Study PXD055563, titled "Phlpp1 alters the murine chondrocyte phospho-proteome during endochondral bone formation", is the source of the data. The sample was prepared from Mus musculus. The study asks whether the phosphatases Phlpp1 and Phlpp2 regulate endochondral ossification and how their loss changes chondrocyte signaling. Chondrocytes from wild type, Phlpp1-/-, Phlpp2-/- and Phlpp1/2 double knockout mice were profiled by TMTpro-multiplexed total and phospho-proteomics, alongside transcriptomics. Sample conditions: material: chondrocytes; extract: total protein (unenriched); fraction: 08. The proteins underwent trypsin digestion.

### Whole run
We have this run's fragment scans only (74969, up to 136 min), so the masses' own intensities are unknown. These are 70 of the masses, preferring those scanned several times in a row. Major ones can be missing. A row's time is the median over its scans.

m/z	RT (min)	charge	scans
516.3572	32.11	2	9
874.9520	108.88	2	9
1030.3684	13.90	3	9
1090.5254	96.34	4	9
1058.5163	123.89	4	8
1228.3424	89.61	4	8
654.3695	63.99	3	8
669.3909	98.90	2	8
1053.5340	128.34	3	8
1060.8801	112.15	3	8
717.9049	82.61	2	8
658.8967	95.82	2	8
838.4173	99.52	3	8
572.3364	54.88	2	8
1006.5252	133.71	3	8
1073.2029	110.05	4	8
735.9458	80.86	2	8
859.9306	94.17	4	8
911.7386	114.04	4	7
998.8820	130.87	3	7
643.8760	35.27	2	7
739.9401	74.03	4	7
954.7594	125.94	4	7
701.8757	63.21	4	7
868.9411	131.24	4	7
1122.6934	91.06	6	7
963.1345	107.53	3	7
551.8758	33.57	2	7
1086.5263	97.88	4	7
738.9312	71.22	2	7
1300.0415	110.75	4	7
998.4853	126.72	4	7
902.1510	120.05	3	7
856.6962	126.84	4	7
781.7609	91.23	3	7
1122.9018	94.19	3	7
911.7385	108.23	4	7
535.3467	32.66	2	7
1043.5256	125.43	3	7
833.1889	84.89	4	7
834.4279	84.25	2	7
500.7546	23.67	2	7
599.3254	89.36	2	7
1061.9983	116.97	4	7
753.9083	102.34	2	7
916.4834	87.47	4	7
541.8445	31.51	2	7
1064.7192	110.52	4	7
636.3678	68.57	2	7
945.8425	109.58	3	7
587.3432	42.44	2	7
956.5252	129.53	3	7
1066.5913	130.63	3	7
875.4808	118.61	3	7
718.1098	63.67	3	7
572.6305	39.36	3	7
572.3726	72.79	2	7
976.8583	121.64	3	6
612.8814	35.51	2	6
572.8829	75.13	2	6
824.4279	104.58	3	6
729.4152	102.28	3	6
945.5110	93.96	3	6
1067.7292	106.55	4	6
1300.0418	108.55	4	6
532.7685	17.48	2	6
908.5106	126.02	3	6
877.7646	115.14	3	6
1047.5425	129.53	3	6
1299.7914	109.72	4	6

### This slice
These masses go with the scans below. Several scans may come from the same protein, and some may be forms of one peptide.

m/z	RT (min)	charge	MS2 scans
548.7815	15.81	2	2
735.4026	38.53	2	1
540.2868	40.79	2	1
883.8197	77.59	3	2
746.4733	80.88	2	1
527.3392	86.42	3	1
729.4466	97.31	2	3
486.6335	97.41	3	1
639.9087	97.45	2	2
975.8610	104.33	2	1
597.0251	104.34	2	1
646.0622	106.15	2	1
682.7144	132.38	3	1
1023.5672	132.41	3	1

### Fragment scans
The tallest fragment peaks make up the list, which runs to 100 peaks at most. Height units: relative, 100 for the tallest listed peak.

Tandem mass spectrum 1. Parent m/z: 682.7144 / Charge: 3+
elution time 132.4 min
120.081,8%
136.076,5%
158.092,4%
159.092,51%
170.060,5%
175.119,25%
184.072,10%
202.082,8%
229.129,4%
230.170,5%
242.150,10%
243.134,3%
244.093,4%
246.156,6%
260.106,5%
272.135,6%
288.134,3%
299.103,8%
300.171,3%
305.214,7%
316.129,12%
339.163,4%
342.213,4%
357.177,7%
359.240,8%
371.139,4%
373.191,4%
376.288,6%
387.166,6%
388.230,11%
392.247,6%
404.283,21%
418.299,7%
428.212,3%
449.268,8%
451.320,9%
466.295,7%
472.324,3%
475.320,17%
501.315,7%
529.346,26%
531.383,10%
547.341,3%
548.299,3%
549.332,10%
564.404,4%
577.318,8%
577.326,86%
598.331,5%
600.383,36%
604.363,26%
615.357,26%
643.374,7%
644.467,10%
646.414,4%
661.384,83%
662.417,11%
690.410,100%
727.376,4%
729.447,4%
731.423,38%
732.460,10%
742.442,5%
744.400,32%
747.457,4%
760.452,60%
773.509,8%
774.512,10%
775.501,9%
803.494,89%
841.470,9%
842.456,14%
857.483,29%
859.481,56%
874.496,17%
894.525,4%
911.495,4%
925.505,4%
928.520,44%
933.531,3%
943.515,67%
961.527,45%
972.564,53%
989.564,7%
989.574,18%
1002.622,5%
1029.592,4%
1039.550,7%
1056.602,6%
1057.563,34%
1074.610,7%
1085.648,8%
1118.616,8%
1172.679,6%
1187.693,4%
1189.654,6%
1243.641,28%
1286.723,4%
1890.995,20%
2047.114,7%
Assignments: 175.119 = y_1 +R; 388.230 = y_3 +VN; 501.315 = y_4 +L; 615.357 = y_5 +N; 744.400 = y_6 +E; 857.483 = y_7 +L; 928.520 = y_8 +A; 1057.563 = y_9 +E; 1243.641 = y_10 +W; 392.247 = b_1 +[+304.2071]-S; 449.268 = b_2 +G; 577.326 = b_3 +Q; 690.410 = b_4 +L; 803.494 = b_5 +L; 989.574 = b_6 +W; 1118.616 = b_7 +E; 1189.654 = b_8 +A; 158.092 = y_1-NH3; 272.135 = y_2-NH3; 598.331 = y_5-NH3; 727.376 = y_6-NH3; 911.495 = y_8-NH3; 1039.550 = y_9-H2O; 549.332 = a_3; 662.417 = a_4; 775.501 = a_5; 242.150 = int. QL; 243.134 = int. LE; 244.093 = int. EN; 288.134 = int. WE-CO; 300.171 = int. LW; 316.129 = int. WE; 357.177 = int. LEN; 387.166 = int. WEA; 428.212 = int. ALEN; 159.092 = immonium W; 305.214 = cleaved tag
Assignment: [+304.2071]-SGQLLWEALENLVNR (confident)
Source protein: Inverted formin-2 (Inf2, Q0GNC1)
Looks chimeric with: [+304.2071]-VAEGVNSLLQMAGLLAR [z=3] - 246.156 = y_2; 359.240 = y_3; 472.324 = y_4; 475.320 = b_2; 529.346 = y_5; 600.383 = y_6; 604.363 = b_3; 661.384 = b_4; 731.423 = y_7; 760.452 = b_5; 859.481 = y_8; 874.496 = b_6; 961.527 = b_7; 972.564 = y_9; 1074.610 = b_8; 1085.648 = y_10; 1172.679 = y_11; 1187.693 = b_9; 1286.723 = y_12

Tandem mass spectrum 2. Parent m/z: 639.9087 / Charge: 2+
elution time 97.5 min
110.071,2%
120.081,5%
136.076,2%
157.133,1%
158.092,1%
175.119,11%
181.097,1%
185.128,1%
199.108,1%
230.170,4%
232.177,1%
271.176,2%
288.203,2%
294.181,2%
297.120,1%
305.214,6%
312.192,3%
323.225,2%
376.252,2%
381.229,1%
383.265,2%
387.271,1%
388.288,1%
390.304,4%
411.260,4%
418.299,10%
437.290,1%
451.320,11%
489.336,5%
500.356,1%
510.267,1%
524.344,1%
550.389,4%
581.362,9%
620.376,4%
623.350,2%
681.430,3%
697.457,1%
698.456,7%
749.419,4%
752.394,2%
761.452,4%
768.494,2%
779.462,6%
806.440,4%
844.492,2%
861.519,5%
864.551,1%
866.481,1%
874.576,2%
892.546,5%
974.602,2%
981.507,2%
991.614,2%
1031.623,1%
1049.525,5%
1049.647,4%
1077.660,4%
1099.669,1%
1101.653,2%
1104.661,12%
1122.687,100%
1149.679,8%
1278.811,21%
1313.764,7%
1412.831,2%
Assignments: 175.119 = y_1 +R; 288.203 = y_2 +I; 387.271 = y_3 +V; 500.356 = y_4 +L; 698.456 = y_6 +PT; 861.519 = y_7 +Y; 418.299 = b_1 +[+304.2071]-L; 581.362 = b_2 +Y; 779.462 = b_4 +PT; 892.546 = b_5 +L; 991.614 = b_6 +V; 158.092 = y_1-NH3; 271.176 = y_2-NH3; 681.430 = y_6-NH3; 844.492 = y_7-NH3; 761.452 = b_4-H2O; 390.304 = a_1; 864.551 = a_5; 1278.811 = precursor; 294.181 = int. PTL-H2O; 312.192 = int. PTL; 411.260 = int. PTLV; 524.344 = int. PTLVI; 136.076 = immonium Y; 305.214 = cleaved tag
Assignment: [+304.2071]-LYPTLVIR (confident)
Source protein: Elongator complex protein 3 (Elp3, Q9CZX0)

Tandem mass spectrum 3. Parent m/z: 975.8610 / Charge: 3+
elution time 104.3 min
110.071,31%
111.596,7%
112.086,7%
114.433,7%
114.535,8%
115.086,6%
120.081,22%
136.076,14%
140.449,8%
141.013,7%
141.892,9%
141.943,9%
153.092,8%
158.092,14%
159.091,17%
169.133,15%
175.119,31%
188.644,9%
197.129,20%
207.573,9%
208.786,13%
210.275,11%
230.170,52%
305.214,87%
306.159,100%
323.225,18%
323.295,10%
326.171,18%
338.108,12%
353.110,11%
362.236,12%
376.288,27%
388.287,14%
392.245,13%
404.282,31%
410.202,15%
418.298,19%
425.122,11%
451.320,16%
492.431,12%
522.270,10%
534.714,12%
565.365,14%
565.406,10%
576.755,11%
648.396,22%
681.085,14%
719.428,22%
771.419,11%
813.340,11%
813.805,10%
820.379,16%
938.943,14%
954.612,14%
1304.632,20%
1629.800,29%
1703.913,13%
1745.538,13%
Assignments: 175.119 = y_1 +R; 306.159 = y_2 +M; 820.379 = y_6; 1304.632 = y_11; 1629.800 = y_14 +PVE; 404.282 = b_1 +[+304.2071]-V; 719.428 = b_4 +LSD; 648.396 = b_7²⁺ +SGK[+304.2071]; 158.092 = y_1-NH3; 376.288 = a_1; 326.171 = int. PVE; 112.086 = immonium R-NH3; 159.091 = immonium W; 305.214 = cleaved tag
Assignment: [+304.2071]-VLSDSGK[+304.2071]PVEVQVSAVWNDMR at M+1 (likely)
Source protein: Alpha-mannosidase 2 (Man2a1, P27046), if the peptide is right

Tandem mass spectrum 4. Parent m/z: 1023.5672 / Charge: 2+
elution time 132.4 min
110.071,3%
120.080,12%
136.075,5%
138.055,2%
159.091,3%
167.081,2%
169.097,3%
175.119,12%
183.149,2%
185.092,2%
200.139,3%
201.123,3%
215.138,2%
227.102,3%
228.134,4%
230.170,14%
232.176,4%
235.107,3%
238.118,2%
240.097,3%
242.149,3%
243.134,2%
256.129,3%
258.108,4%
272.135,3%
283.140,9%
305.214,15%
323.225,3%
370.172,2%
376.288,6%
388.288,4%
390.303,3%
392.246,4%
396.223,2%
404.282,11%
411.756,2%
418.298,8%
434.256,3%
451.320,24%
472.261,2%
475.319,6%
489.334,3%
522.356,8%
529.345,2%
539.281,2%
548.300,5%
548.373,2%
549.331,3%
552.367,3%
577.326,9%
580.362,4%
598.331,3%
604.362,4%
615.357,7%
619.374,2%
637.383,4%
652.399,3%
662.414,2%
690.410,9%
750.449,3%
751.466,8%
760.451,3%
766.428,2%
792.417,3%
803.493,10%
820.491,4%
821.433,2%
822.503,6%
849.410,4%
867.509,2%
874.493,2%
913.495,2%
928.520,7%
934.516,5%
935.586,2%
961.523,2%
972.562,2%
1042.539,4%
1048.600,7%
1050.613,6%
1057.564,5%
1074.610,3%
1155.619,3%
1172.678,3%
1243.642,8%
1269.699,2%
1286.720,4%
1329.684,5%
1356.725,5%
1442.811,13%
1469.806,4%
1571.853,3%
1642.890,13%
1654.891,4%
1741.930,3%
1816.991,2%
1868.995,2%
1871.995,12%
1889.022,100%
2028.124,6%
The same neutral mass as scan 1, in a different charge state and at about the same time. Recurring here: scan 1's b_3, b_4, b_5, y_1, y_5, y_8, y_9 and y_10.
Assignments: 175.119 = y_1 +R; 615.357 = y_5; 928.520 = y_8 +ALE; 1057.564 = y_9 +E; 1243.642 = y_10 +W; 1356.725 = y_11 +L; 1469.806 = y_12 +L; 1654.891 = y_14 +GQ; 392.246 = b_1 +[+304.2071]-S; 577.326 = b_3 +GQ; 690.410 = b_4 +L; 803.493 = b_5 +L; 272.135 = y_2-NH3; 598.331 = y_5-NH3; 549.331 = a_3; 662.414 = a_4; 159.091 = immonium W; 305.214 = cleaved tag
Assignment: [+304.2071]-SGQLLWEALENLVNR (confident)
Source protein: Inverted formin-2 (Inf2, Q0GNC1)

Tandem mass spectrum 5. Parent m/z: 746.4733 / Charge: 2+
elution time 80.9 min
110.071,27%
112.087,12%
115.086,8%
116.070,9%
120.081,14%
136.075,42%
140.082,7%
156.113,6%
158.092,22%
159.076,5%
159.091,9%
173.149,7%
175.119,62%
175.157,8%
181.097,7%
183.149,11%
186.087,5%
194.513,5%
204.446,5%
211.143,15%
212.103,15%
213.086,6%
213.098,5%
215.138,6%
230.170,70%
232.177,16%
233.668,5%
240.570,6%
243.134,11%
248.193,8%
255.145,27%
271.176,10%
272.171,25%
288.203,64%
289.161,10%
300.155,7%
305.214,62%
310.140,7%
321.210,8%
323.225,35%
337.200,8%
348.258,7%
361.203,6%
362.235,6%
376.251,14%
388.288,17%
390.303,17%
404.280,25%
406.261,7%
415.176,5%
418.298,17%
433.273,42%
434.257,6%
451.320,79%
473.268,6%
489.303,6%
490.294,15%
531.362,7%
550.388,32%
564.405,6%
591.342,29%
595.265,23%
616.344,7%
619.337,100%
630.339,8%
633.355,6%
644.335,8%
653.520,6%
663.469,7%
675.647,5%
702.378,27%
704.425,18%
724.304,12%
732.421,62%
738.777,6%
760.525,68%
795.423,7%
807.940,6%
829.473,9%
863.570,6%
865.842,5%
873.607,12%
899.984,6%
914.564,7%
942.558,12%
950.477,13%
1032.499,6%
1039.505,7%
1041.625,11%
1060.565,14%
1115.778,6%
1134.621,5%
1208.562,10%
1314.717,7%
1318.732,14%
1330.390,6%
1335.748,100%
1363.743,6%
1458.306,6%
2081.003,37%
Assignments: 451.320 = y_1 +K[+304.2071]; 550.388 = y_2 +V; 663.469 = y_3 +L; 760.525 = y_4 +P; 873.607 = y_5 +L; 433.273 = b_1 +[+304.2071]-Q; 490.294 = b_2 +G; 619.337 = b_3 +E; 732.421 = b_4 +L; 829.473 = b_5 +P; 942.558 = b_6 +L; 1041.625 = b_7 +V; 473.268 = b_2-NH3; 591.342 = a_3; 704.425 = a_4; 914.564 = a_6; 300.155 = int. GEL; 305.214 = cleaved tag
Assignment: [+304.2071]-QGELPLVK[+304.2071] (confident)
Source protein: Cleavage and polyadenylation specificity factor subunit 1 (Cpsf1, Q9EPU4)

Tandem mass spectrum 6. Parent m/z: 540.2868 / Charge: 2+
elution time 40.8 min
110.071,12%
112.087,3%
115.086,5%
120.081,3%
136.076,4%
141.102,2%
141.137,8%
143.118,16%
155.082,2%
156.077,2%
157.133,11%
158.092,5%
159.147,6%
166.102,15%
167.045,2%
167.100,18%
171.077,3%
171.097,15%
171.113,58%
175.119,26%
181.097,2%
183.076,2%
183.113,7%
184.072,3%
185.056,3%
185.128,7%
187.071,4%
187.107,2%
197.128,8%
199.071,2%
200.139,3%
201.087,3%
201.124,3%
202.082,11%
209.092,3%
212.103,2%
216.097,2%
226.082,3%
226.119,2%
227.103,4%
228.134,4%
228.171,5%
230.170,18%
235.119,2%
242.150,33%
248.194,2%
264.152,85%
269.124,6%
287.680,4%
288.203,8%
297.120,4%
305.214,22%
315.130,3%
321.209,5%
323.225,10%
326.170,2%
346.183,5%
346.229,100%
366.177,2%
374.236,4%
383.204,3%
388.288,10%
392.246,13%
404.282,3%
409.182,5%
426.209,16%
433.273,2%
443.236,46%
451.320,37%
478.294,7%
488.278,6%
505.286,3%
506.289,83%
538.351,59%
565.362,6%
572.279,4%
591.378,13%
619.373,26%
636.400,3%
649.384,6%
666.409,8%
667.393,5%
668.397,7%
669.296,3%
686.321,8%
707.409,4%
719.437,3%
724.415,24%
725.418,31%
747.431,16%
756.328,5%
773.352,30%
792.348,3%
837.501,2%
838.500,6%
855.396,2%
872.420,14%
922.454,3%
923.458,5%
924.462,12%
Assignments: -
Assignment: no peptide assigned

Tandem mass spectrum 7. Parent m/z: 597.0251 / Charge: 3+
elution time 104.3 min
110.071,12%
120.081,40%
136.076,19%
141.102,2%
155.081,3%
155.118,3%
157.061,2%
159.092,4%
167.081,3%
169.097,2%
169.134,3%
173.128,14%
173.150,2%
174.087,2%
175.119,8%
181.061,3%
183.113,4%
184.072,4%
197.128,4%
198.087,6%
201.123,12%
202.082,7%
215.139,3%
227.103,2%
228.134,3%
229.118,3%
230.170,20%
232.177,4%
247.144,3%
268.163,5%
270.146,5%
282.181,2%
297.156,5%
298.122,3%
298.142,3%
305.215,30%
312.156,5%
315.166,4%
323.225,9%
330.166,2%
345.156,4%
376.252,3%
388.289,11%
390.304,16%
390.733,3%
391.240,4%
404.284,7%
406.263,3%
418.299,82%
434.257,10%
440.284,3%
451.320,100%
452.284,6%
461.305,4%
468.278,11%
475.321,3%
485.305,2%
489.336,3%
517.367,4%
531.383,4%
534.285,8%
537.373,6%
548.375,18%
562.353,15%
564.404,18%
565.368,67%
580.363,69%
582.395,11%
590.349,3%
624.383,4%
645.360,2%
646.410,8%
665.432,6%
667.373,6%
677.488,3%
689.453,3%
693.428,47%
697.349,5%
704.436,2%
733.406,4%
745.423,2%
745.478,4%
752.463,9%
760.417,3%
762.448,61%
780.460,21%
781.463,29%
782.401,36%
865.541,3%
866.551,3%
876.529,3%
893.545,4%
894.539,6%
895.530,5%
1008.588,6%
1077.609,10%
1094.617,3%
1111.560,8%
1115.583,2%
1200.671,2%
Assignments: 451.320 = y_1 +K[+304.2071]; 580.363 = y_2 +E; 418.299 = b_1 +[+304.2071]-L; 565.368 = b_2 +F; 693.428 = b_3 +Q; 780.460 = b_4 +S; 893.545 = b_5 +L; 1094.617 = b_7 +NS; 562.353 = y_2-H2O; 762.448 = b_4-H2O; 390.304 = a_1; 537.373 = a_2; 665.432 = a_3; 752.463 = a_4; 590.349 = precursor-H2O³⁺; 173.128 = int. SL-CO; 174.087 = int. NS-CO; 183.113 = int. SL-H2O; 184.072 = int. NS-H2O; 201.123 = int. SL; 202.082 = int. NS; 228.134 = int. LN; 297.156 = int. SLN-H2O; 312.156 = int. SLE-H2O; 315.166 = int. SLN; 330.166 = int. SLE; 120.081 = immonium F; 305.215 = cleaved tag; 781.463 = b_4+i
Assignment: [+304.2071]-LFQSLNSLEK[+304.2071] at M+2 (confident)
Source protein: Alpha-mannosidase 2 (Man2a1, P27046)

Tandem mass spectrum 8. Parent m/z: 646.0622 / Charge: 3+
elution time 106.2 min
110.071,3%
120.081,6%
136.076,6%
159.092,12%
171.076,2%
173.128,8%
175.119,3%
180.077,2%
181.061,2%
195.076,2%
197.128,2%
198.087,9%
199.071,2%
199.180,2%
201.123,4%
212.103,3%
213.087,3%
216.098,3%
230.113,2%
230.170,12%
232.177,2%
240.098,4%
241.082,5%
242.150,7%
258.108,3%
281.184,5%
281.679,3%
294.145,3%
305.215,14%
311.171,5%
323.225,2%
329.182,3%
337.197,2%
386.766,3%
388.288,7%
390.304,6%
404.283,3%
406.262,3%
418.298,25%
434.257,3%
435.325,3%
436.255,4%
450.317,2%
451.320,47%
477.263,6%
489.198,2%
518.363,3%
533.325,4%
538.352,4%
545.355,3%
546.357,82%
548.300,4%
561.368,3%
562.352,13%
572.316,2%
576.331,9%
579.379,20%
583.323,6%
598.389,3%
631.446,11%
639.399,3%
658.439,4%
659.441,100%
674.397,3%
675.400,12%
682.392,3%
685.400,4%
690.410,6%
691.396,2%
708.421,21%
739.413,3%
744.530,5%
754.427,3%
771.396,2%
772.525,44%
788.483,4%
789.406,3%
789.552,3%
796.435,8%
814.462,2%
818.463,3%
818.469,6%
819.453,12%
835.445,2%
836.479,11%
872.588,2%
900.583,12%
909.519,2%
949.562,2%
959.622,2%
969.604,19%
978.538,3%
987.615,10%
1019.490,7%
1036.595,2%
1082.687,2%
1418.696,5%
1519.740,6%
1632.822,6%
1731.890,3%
Assignments: 451.320 = y_1 +K[+304.2071]; 579.379 = y_2 +Q; 708.421 = y_3 +E; 836.479 = y_4 +Q; 949.562 = y_5 +L; 1036.595 = y_6 +S; 418.298 = b_1 +[+304.2071]-L; 546.357 = b_2 +Q; 659.441 = b_3 +L; 772.525 = b_4 +L; 900.583 = b_5 +Q; 987.615 = b_6 +S; 561.368 = y_2-H2O; 562.352 = y_2-NH3; 281.679 = y_2-NH3²⁺; 690.410 = y_3-H2O; 691.396 = y_3-NH3; 818.469 = y_4-H2O; 819.453 = y_4-NH3; 969.604 = b_6-H2O; 1082.687 = b_7-H2O; 390.304 = a_1; 518.363 = a_2; 631.446 = a_3; 744.530 = a_4; 872.588 = a_5; 959.622 = a_6; 173.128 = int. SL-CO; 198.087 = int. QS-H2O; 201.123 = int. SL; 216.098 = int. QS; 230.113 = int. QE-CO; 240.098 = int. QE-H2O; 242.150 = int. QL; 258.108 = int. QE; 311.171 = int. LQS-H2O; 329.182 = int. LQS; 305.215 = cleaved tag
Assignment: [+304.2071]-LQLLQSLQEQK[+304.2071] (confident)
Source protein: Thyroid hormone receptor interactor 11 (Trip11, B2RY51)

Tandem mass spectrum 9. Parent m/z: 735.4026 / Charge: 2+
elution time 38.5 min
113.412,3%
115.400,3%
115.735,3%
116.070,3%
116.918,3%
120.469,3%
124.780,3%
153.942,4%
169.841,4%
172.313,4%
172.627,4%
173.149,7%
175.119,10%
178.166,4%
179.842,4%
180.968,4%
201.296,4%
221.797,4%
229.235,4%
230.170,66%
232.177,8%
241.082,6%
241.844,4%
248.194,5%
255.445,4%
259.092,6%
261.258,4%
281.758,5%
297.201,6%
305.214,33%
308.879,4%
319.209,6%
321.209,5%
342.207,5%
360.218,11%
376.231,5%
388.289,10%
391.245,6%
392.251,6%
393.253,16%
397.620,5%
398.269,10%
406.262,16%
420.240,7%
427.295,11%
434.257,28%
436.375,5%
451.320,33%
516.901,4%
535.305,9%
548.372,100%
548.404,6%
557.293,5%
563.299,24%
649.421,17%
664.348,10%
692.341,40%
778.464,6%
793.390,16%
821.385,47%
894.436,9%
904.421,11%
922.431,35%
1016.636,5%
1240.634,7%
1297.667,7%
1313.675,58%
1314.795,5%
Assignments: 451.320 = y_1 +K[+304.2071]; 548.372 = y_2 +P; 649.421 = y_3 +T; 778.464 = y_4 +E; 434.257 = b_1 +[+304.2071]-E; 563.299 = b_2 +E; 692.341 = b_3 +E; 821.385 = b_4 +E; 922.431 = b_5 +T; 904.421 = b_5-H2O; 406.262 = a_1; 535.305 = a_2; 664.348 = a_3; 793.390 = a_4; 894.436 = a_5; 241.082 = int. EE-H2O; 259.092 = int. EE; 305.214 = cleaved tag
Assignment: [+304.2071]-EEEETPK[+304.2071] (confident)
Source protein: Cleavage and polyadenylation specificity factor subunit 1 (Cpsf1, Q9EPU4) (or a close relative)

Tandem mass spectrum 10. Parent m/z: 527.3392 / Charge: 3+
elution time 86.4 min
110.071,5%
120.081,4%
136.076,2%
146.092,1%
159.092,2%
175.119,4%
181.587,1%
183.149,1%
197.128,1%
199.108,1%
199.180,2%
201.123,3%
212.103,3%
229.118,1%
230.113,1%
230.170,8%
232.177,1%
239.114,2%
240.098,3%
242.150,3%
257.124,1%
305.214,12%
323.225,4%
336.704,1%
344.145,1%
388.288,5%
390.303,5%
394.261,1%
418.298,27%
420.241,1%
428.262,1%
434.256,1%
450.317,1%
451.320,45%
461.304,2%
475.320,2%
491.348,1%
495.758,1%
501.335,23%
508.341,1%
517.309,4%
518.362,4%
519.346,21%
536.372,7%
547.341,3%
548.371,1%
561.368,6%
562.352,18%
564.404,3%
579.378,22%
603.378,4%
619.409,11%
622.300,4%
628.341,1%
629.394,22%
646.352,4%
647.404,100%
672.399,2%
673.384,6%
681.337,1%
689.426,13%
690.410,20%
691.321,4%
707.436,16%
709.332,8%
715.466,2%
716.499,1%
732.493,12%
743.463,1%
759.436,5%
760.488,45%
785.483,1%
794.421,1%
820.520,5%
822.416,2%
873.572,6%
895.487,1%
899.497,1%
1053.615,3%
Assignments: 451.320 = y_1 +K[+304.2071]; 579.378 = y_2 +Q; 707.436 = y_3 +Q; 820.520 = y_4 +I; 418.298 = b_1 +[+304.2071]-L; 519.346 = b_2 +T; 647.404 = b_3 +Q; 760.488 = b_4 +I; 873.572 = b_5 +I; 561.368 = y_2-H2O; 562.352 = y_2-NH3; 689.426 = y_3-H2O; 690.410 = y_3-NH3; 501.335 = b_2-H2O; 629.394 = b_3-H2O; 743.463 = b_4-NH3; 390.303 = a_1; 491.348 = a_2; 619.409 = a_3; 732.493 = a_4; 212.103 = int. TQ-H2O; 230.113 = int. TQ; 242.150 = int. QI; 257.124 = int. QQ; 305.214 = cleaved tag
Assignment: [+304.2071]-LTQIIQQK[+304.2071] (confident)
Source protein: Thyroid hormone receptor interactor 11 (Trip11, B2RY51)

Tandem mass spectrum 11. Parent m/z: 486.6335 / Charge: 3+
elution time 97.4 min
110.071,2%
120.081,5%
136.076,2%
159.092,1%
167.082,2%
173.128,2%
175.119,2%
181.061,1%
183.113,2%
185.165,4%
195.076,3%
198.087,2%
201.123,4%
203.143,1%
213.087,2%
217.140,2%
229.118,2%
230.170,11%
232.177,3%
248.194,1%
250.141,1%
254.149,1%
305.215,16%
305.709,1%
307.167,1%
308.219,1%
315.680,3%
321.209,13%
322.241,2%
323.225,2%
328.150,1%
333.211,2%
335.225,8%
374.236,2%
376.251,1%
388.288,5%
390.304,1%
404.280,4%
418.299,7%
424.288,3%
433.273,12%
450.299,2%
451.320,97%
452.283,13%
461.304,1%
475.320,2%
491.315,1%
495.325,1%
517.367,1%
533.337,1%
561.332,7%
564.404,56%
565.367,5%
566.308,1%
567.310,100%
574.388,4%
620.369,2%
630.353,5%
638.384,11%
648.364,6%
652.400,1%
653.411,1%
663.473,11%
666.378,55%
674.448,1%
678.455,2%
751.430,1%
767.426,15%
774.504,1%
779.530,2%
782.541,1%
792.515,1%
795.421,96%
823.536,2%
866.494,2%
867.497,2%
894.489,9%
Assignments: 451.320 = y_1 +K[+304.2071]; 564.404 = y_2 +L; 663.473 = y_3 +V; 792.515 = y_4 +E; 452.283 = b_1 +[+304.2071]-F; 567.310 = b_2 +D; 666.378 = b_3 +V; 795.421 = b_4 +E; 894.489 = b_5 +V; 774.504 = y_4-H2O; 648.364 = b_3-H2O; 424.288 = a_1; 638.384 = a_3; 767.426 = a_4; 866.494 = a_5; 201.123 = int. VE-CO; 229.118 = int. VE; 120.081 = immonium F; 305.215 = cleaved tag; 867.497 = a_5+i
Assignment: [+304.2071]-FDVEVLK[+304.2071] (confident)
Source protein: Inverted formin-2 (Inf2, Q0GNC1)

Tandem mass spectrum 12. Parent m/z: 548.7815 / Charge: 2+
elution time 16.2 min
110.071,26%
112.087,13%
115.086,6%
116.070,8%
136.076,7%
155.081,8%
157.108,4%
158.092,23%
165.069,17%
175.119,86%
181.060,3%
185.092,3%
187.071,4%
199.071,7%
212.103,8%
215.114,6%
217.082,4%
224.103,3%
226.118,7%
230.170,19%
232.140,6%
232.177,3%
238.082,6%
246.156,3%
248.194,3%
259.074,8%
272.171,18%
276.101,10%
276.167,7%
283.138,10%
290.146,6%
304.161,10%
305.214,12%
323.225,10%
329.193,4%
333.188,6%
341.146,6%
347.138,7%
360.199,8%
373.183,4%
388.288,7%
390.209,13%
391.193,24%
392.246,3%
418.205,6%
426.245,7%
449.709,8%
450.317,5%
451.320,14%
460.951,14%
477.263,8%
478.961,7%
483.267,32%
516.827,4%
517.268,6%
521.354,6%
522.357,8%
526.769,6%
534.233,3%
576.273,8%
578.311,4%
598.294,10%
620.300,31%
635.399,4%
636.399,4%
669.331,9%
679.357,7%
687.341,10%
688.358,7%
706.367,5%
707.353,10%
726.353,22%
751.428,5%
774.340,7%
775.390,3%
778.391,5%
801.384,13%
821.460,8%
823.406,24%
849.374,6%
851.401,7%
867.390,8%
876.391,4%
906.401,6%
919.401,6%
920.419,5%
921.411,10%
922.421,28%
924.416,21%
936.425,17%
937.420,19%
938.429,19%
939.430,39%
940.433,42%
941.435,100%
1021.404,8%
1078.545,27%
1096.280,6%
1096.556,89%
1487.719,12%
Assignments: 175.119 = y_1 +R; 232.140 = y_2 +G; 390.209 = y_4 +AS; 620.300 = y_6 +TE; 477.263 = b_2 +[+304.2071]-GD; 578.311 = b_3 +T; 707.353 = b_4 +E; 778.391 = b_5 +A; 157.108 = y_1-H2O; 158.092 = y_1-NH3; 215.114 = y_2-NH3; 373.183 = y_4-NH3; 679.357 = a_4; 1096.556 = precursor; 112.087 = immonium R-NH3; 305.214 = cleaved tag
Assignment: [+304.2071]-GDTEASGR (probable)
Source protein: Inverted formin-2 (Inf2, Q0GNC1)

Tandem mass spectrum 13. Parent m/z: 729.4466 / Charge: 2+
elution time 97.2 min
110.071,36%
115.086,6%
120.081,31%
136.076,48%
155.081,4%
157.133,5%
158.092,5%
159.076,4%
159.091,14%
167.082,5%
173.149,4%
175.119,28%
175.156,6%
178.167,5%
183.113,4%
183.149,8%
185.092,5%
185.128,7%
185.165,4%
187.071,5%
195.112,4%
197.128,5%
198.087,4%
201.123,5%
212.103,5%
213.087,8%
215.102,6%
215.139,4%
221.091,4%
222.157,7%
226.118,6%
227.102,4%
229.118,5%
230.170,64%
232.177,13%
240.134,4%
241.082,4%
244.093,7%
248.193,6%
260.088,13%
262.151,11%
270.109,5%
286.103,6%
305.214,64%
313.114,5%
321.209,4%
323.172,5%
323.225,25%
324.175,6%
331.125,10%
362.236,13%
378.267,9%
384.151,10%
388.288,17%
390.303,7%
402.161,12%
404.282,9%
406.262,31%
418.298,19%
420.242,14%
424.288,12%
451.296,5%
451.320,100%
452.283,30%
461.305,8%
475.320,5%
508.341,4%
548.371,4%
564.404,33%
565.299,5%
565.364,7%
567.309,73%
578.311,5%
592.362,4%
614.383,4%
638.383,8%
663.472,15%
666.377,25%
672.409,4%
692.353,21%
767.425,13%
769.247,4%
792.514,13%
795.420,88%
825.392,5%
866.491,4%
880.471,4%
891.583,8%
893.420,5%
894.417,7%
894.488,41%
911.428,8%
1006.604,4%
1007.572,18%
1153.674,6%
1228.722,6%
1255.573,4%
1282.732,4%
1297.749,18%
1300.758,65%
Same neutral mass as scan 11, at another charge and at about the same time. Recurring here: scan 11's b_2, b_3, b_4, b_5, y_1, y_2, y_3 and y_4.
Assignments: 451.320 = y_1 +K[+304.2071]; 564.404 = y_2 +L; 663.472 = y_3 +V; 792.514 = y_4 +E; 891.583 = y_5 +V; 1006.604 = y_6 +D; 452.283 = b_1 +[+304.2071]-F; 567.309 = b_2 +D; 666.377 = b_3 +V; 795.420 = b_4 +E; 894.488 = b_5 +V; 1007.572 = b_6 +L; 424.288 = a_1; 638.383 = a_3; 767.425 = a_4; 866.491 = a_5; 120.081 = immonium F; 305.214 = cleaved tag
Assignment: [+304.2071]-FDVEVLK[+304.2071] (confident)
Source protein: Inverted formin-2 (Inf2, Q0GNC1)

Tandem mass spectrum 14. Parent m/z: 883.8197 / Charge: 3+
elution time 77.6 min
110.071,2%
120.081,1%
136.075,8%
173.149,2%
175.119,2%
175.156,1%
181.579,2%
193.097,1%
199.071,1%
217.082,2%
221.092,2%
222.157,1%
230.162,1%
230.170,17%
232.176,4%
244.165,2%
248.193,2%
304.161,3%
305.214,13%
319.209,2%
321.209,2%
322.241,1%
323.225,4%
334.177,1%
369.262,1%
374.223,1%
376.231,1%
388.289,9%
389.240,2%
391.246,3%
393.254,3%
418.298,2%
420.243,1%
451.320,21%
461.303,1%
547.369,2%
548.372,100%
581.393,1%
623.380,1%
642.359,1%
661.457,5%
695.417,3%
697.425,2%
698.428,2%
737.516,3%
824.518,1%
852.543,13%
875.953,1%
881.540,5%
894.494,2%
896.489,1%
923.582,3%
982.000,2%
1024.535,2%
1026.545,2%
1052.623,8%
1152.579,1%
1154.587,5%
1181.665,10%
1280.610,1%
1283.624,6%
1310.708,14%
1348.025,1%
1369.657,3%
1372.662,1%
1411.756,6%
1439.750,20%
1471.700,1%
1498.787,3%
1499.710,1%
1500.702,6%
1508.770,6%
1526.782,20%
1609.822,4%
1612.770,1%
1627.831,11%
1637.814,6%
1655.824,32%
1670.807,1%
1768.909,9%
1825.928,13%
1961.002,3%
Assignments: 451.320 = y_1 +K[+304.2071]; 548.372 = y_2 +P; 661.457 = y_3 +I; 824.518 = y_4 +Y; 881.540 = y_5 +G; 737.516 = b_1 +[+304.2071]-K[+304.2071]; 369.262 = b_1²⁺; 852.543 = b_2 +D; 923.582 = b_3 +A; 1052.623 = b_4 +E; 1181.665 = b_5 +E; 1310.708 = b_6 +E; 1439.750 = b_7 +E; 1526.782 = b_8 +S; 1655.824 = b_9 +E; 1768.909 = b_10 +L; 1825.928 = b_11 +G; 1508.770 = b_8-H2O; 1637.814 = b_9-H2O; 875.953 = b_10-H2O²⁺; 1411.756 = a_7; 1498.787 = a_8; 1627.831 = a_9; 193.097 = int. GY-CO; 199.071 = int. ES-H2O; 217.082 = int. ES; 221.092 = int. GY; 334.177 = int. LGY; 136.075 = immonium Y; 305.214 = cleaved tag
Assignment: [+304.2071]-K[+304.2071]DAEEEESELGYIPK[+304.2071] (confident)
Source protein: YLP motif-containing protein 1 (Ylpm1, Q9R0I7)

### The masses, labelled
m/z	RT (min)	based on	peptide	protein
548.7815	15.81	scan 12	[+304.2071]-GDTEASGR	Inf2
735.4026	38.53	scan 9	[+304.2071]-EEEETPK[+304.2071]	Cpsf1 (or a close relative)
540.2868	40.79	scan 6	unknown	-
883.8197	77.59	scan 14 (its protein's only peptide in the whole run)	[+304.2071]-K[+304.2071]DAEEEESELGYIPK[+304.2071]	Ylpm1 (rests on one peptide)
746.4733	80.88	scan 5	[+304.2071]-QGELPLVK[+304.2071]	Cpsf1
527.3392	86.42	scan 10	[+304.2071]-LTQIIQQK[+304.2071]	Trip11
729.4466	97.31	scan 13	[+304.2071]-FDVEVLK[+304.2071]	Inf2
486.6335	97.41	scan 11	[+304.2071]-FDVEVLK[+304.2071]	Inf2
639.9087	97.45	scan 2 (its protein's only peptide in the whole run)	[+304.2071]-LYPTLVIR	Elp3 (rests on one peptide)
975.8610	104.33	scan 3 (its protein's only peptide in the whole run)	[+304.2071]-VLSDSGK[+304.2071]PVEVQVSAVWNDMR at M+1 (uncertain)	Man2a1, if the peptide is right (rests on one peptide)
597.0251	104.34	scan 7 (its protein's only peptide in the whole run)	[+304.2071]-LFQSLNSLEK[+304.2071] at M+2	Man2a1 (rests on one peptide)
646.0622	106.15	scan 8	[+304.2071]-LQLLQSLQEQK[+304.2071]	Trip11
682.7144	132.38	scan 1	[+304.2071]-SGQLLWEALENLVNR	Inf2
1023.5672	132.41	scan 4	[+304.2071]-SGQLLWEALENLVNR	Inf2

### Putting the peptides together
- Scans 1, 4, 11, 12 and 13: 3 peptides of Inverted formin-2 (Inf2, Q0GNC1). These scans cover residues 307-321, 700-706 and 1027-1034 of its 1273 residues.
- Scans 5 and 9: 2 peptides of Cleavage and polyadenylation specificity factor subunit 1 (Cpsf1, Q9EPU4). These scans cover residues 544-550 and 838-845 of its 1441 residues. 1 of the peptides could also come from a close relative.
- Scans 8 and 10: 2 peptides of Thyroid hormone receptor interactor 11 (Trip11, B2RY51). These scans cover residues 924-934 and 1054-1061 of its 1976 residues.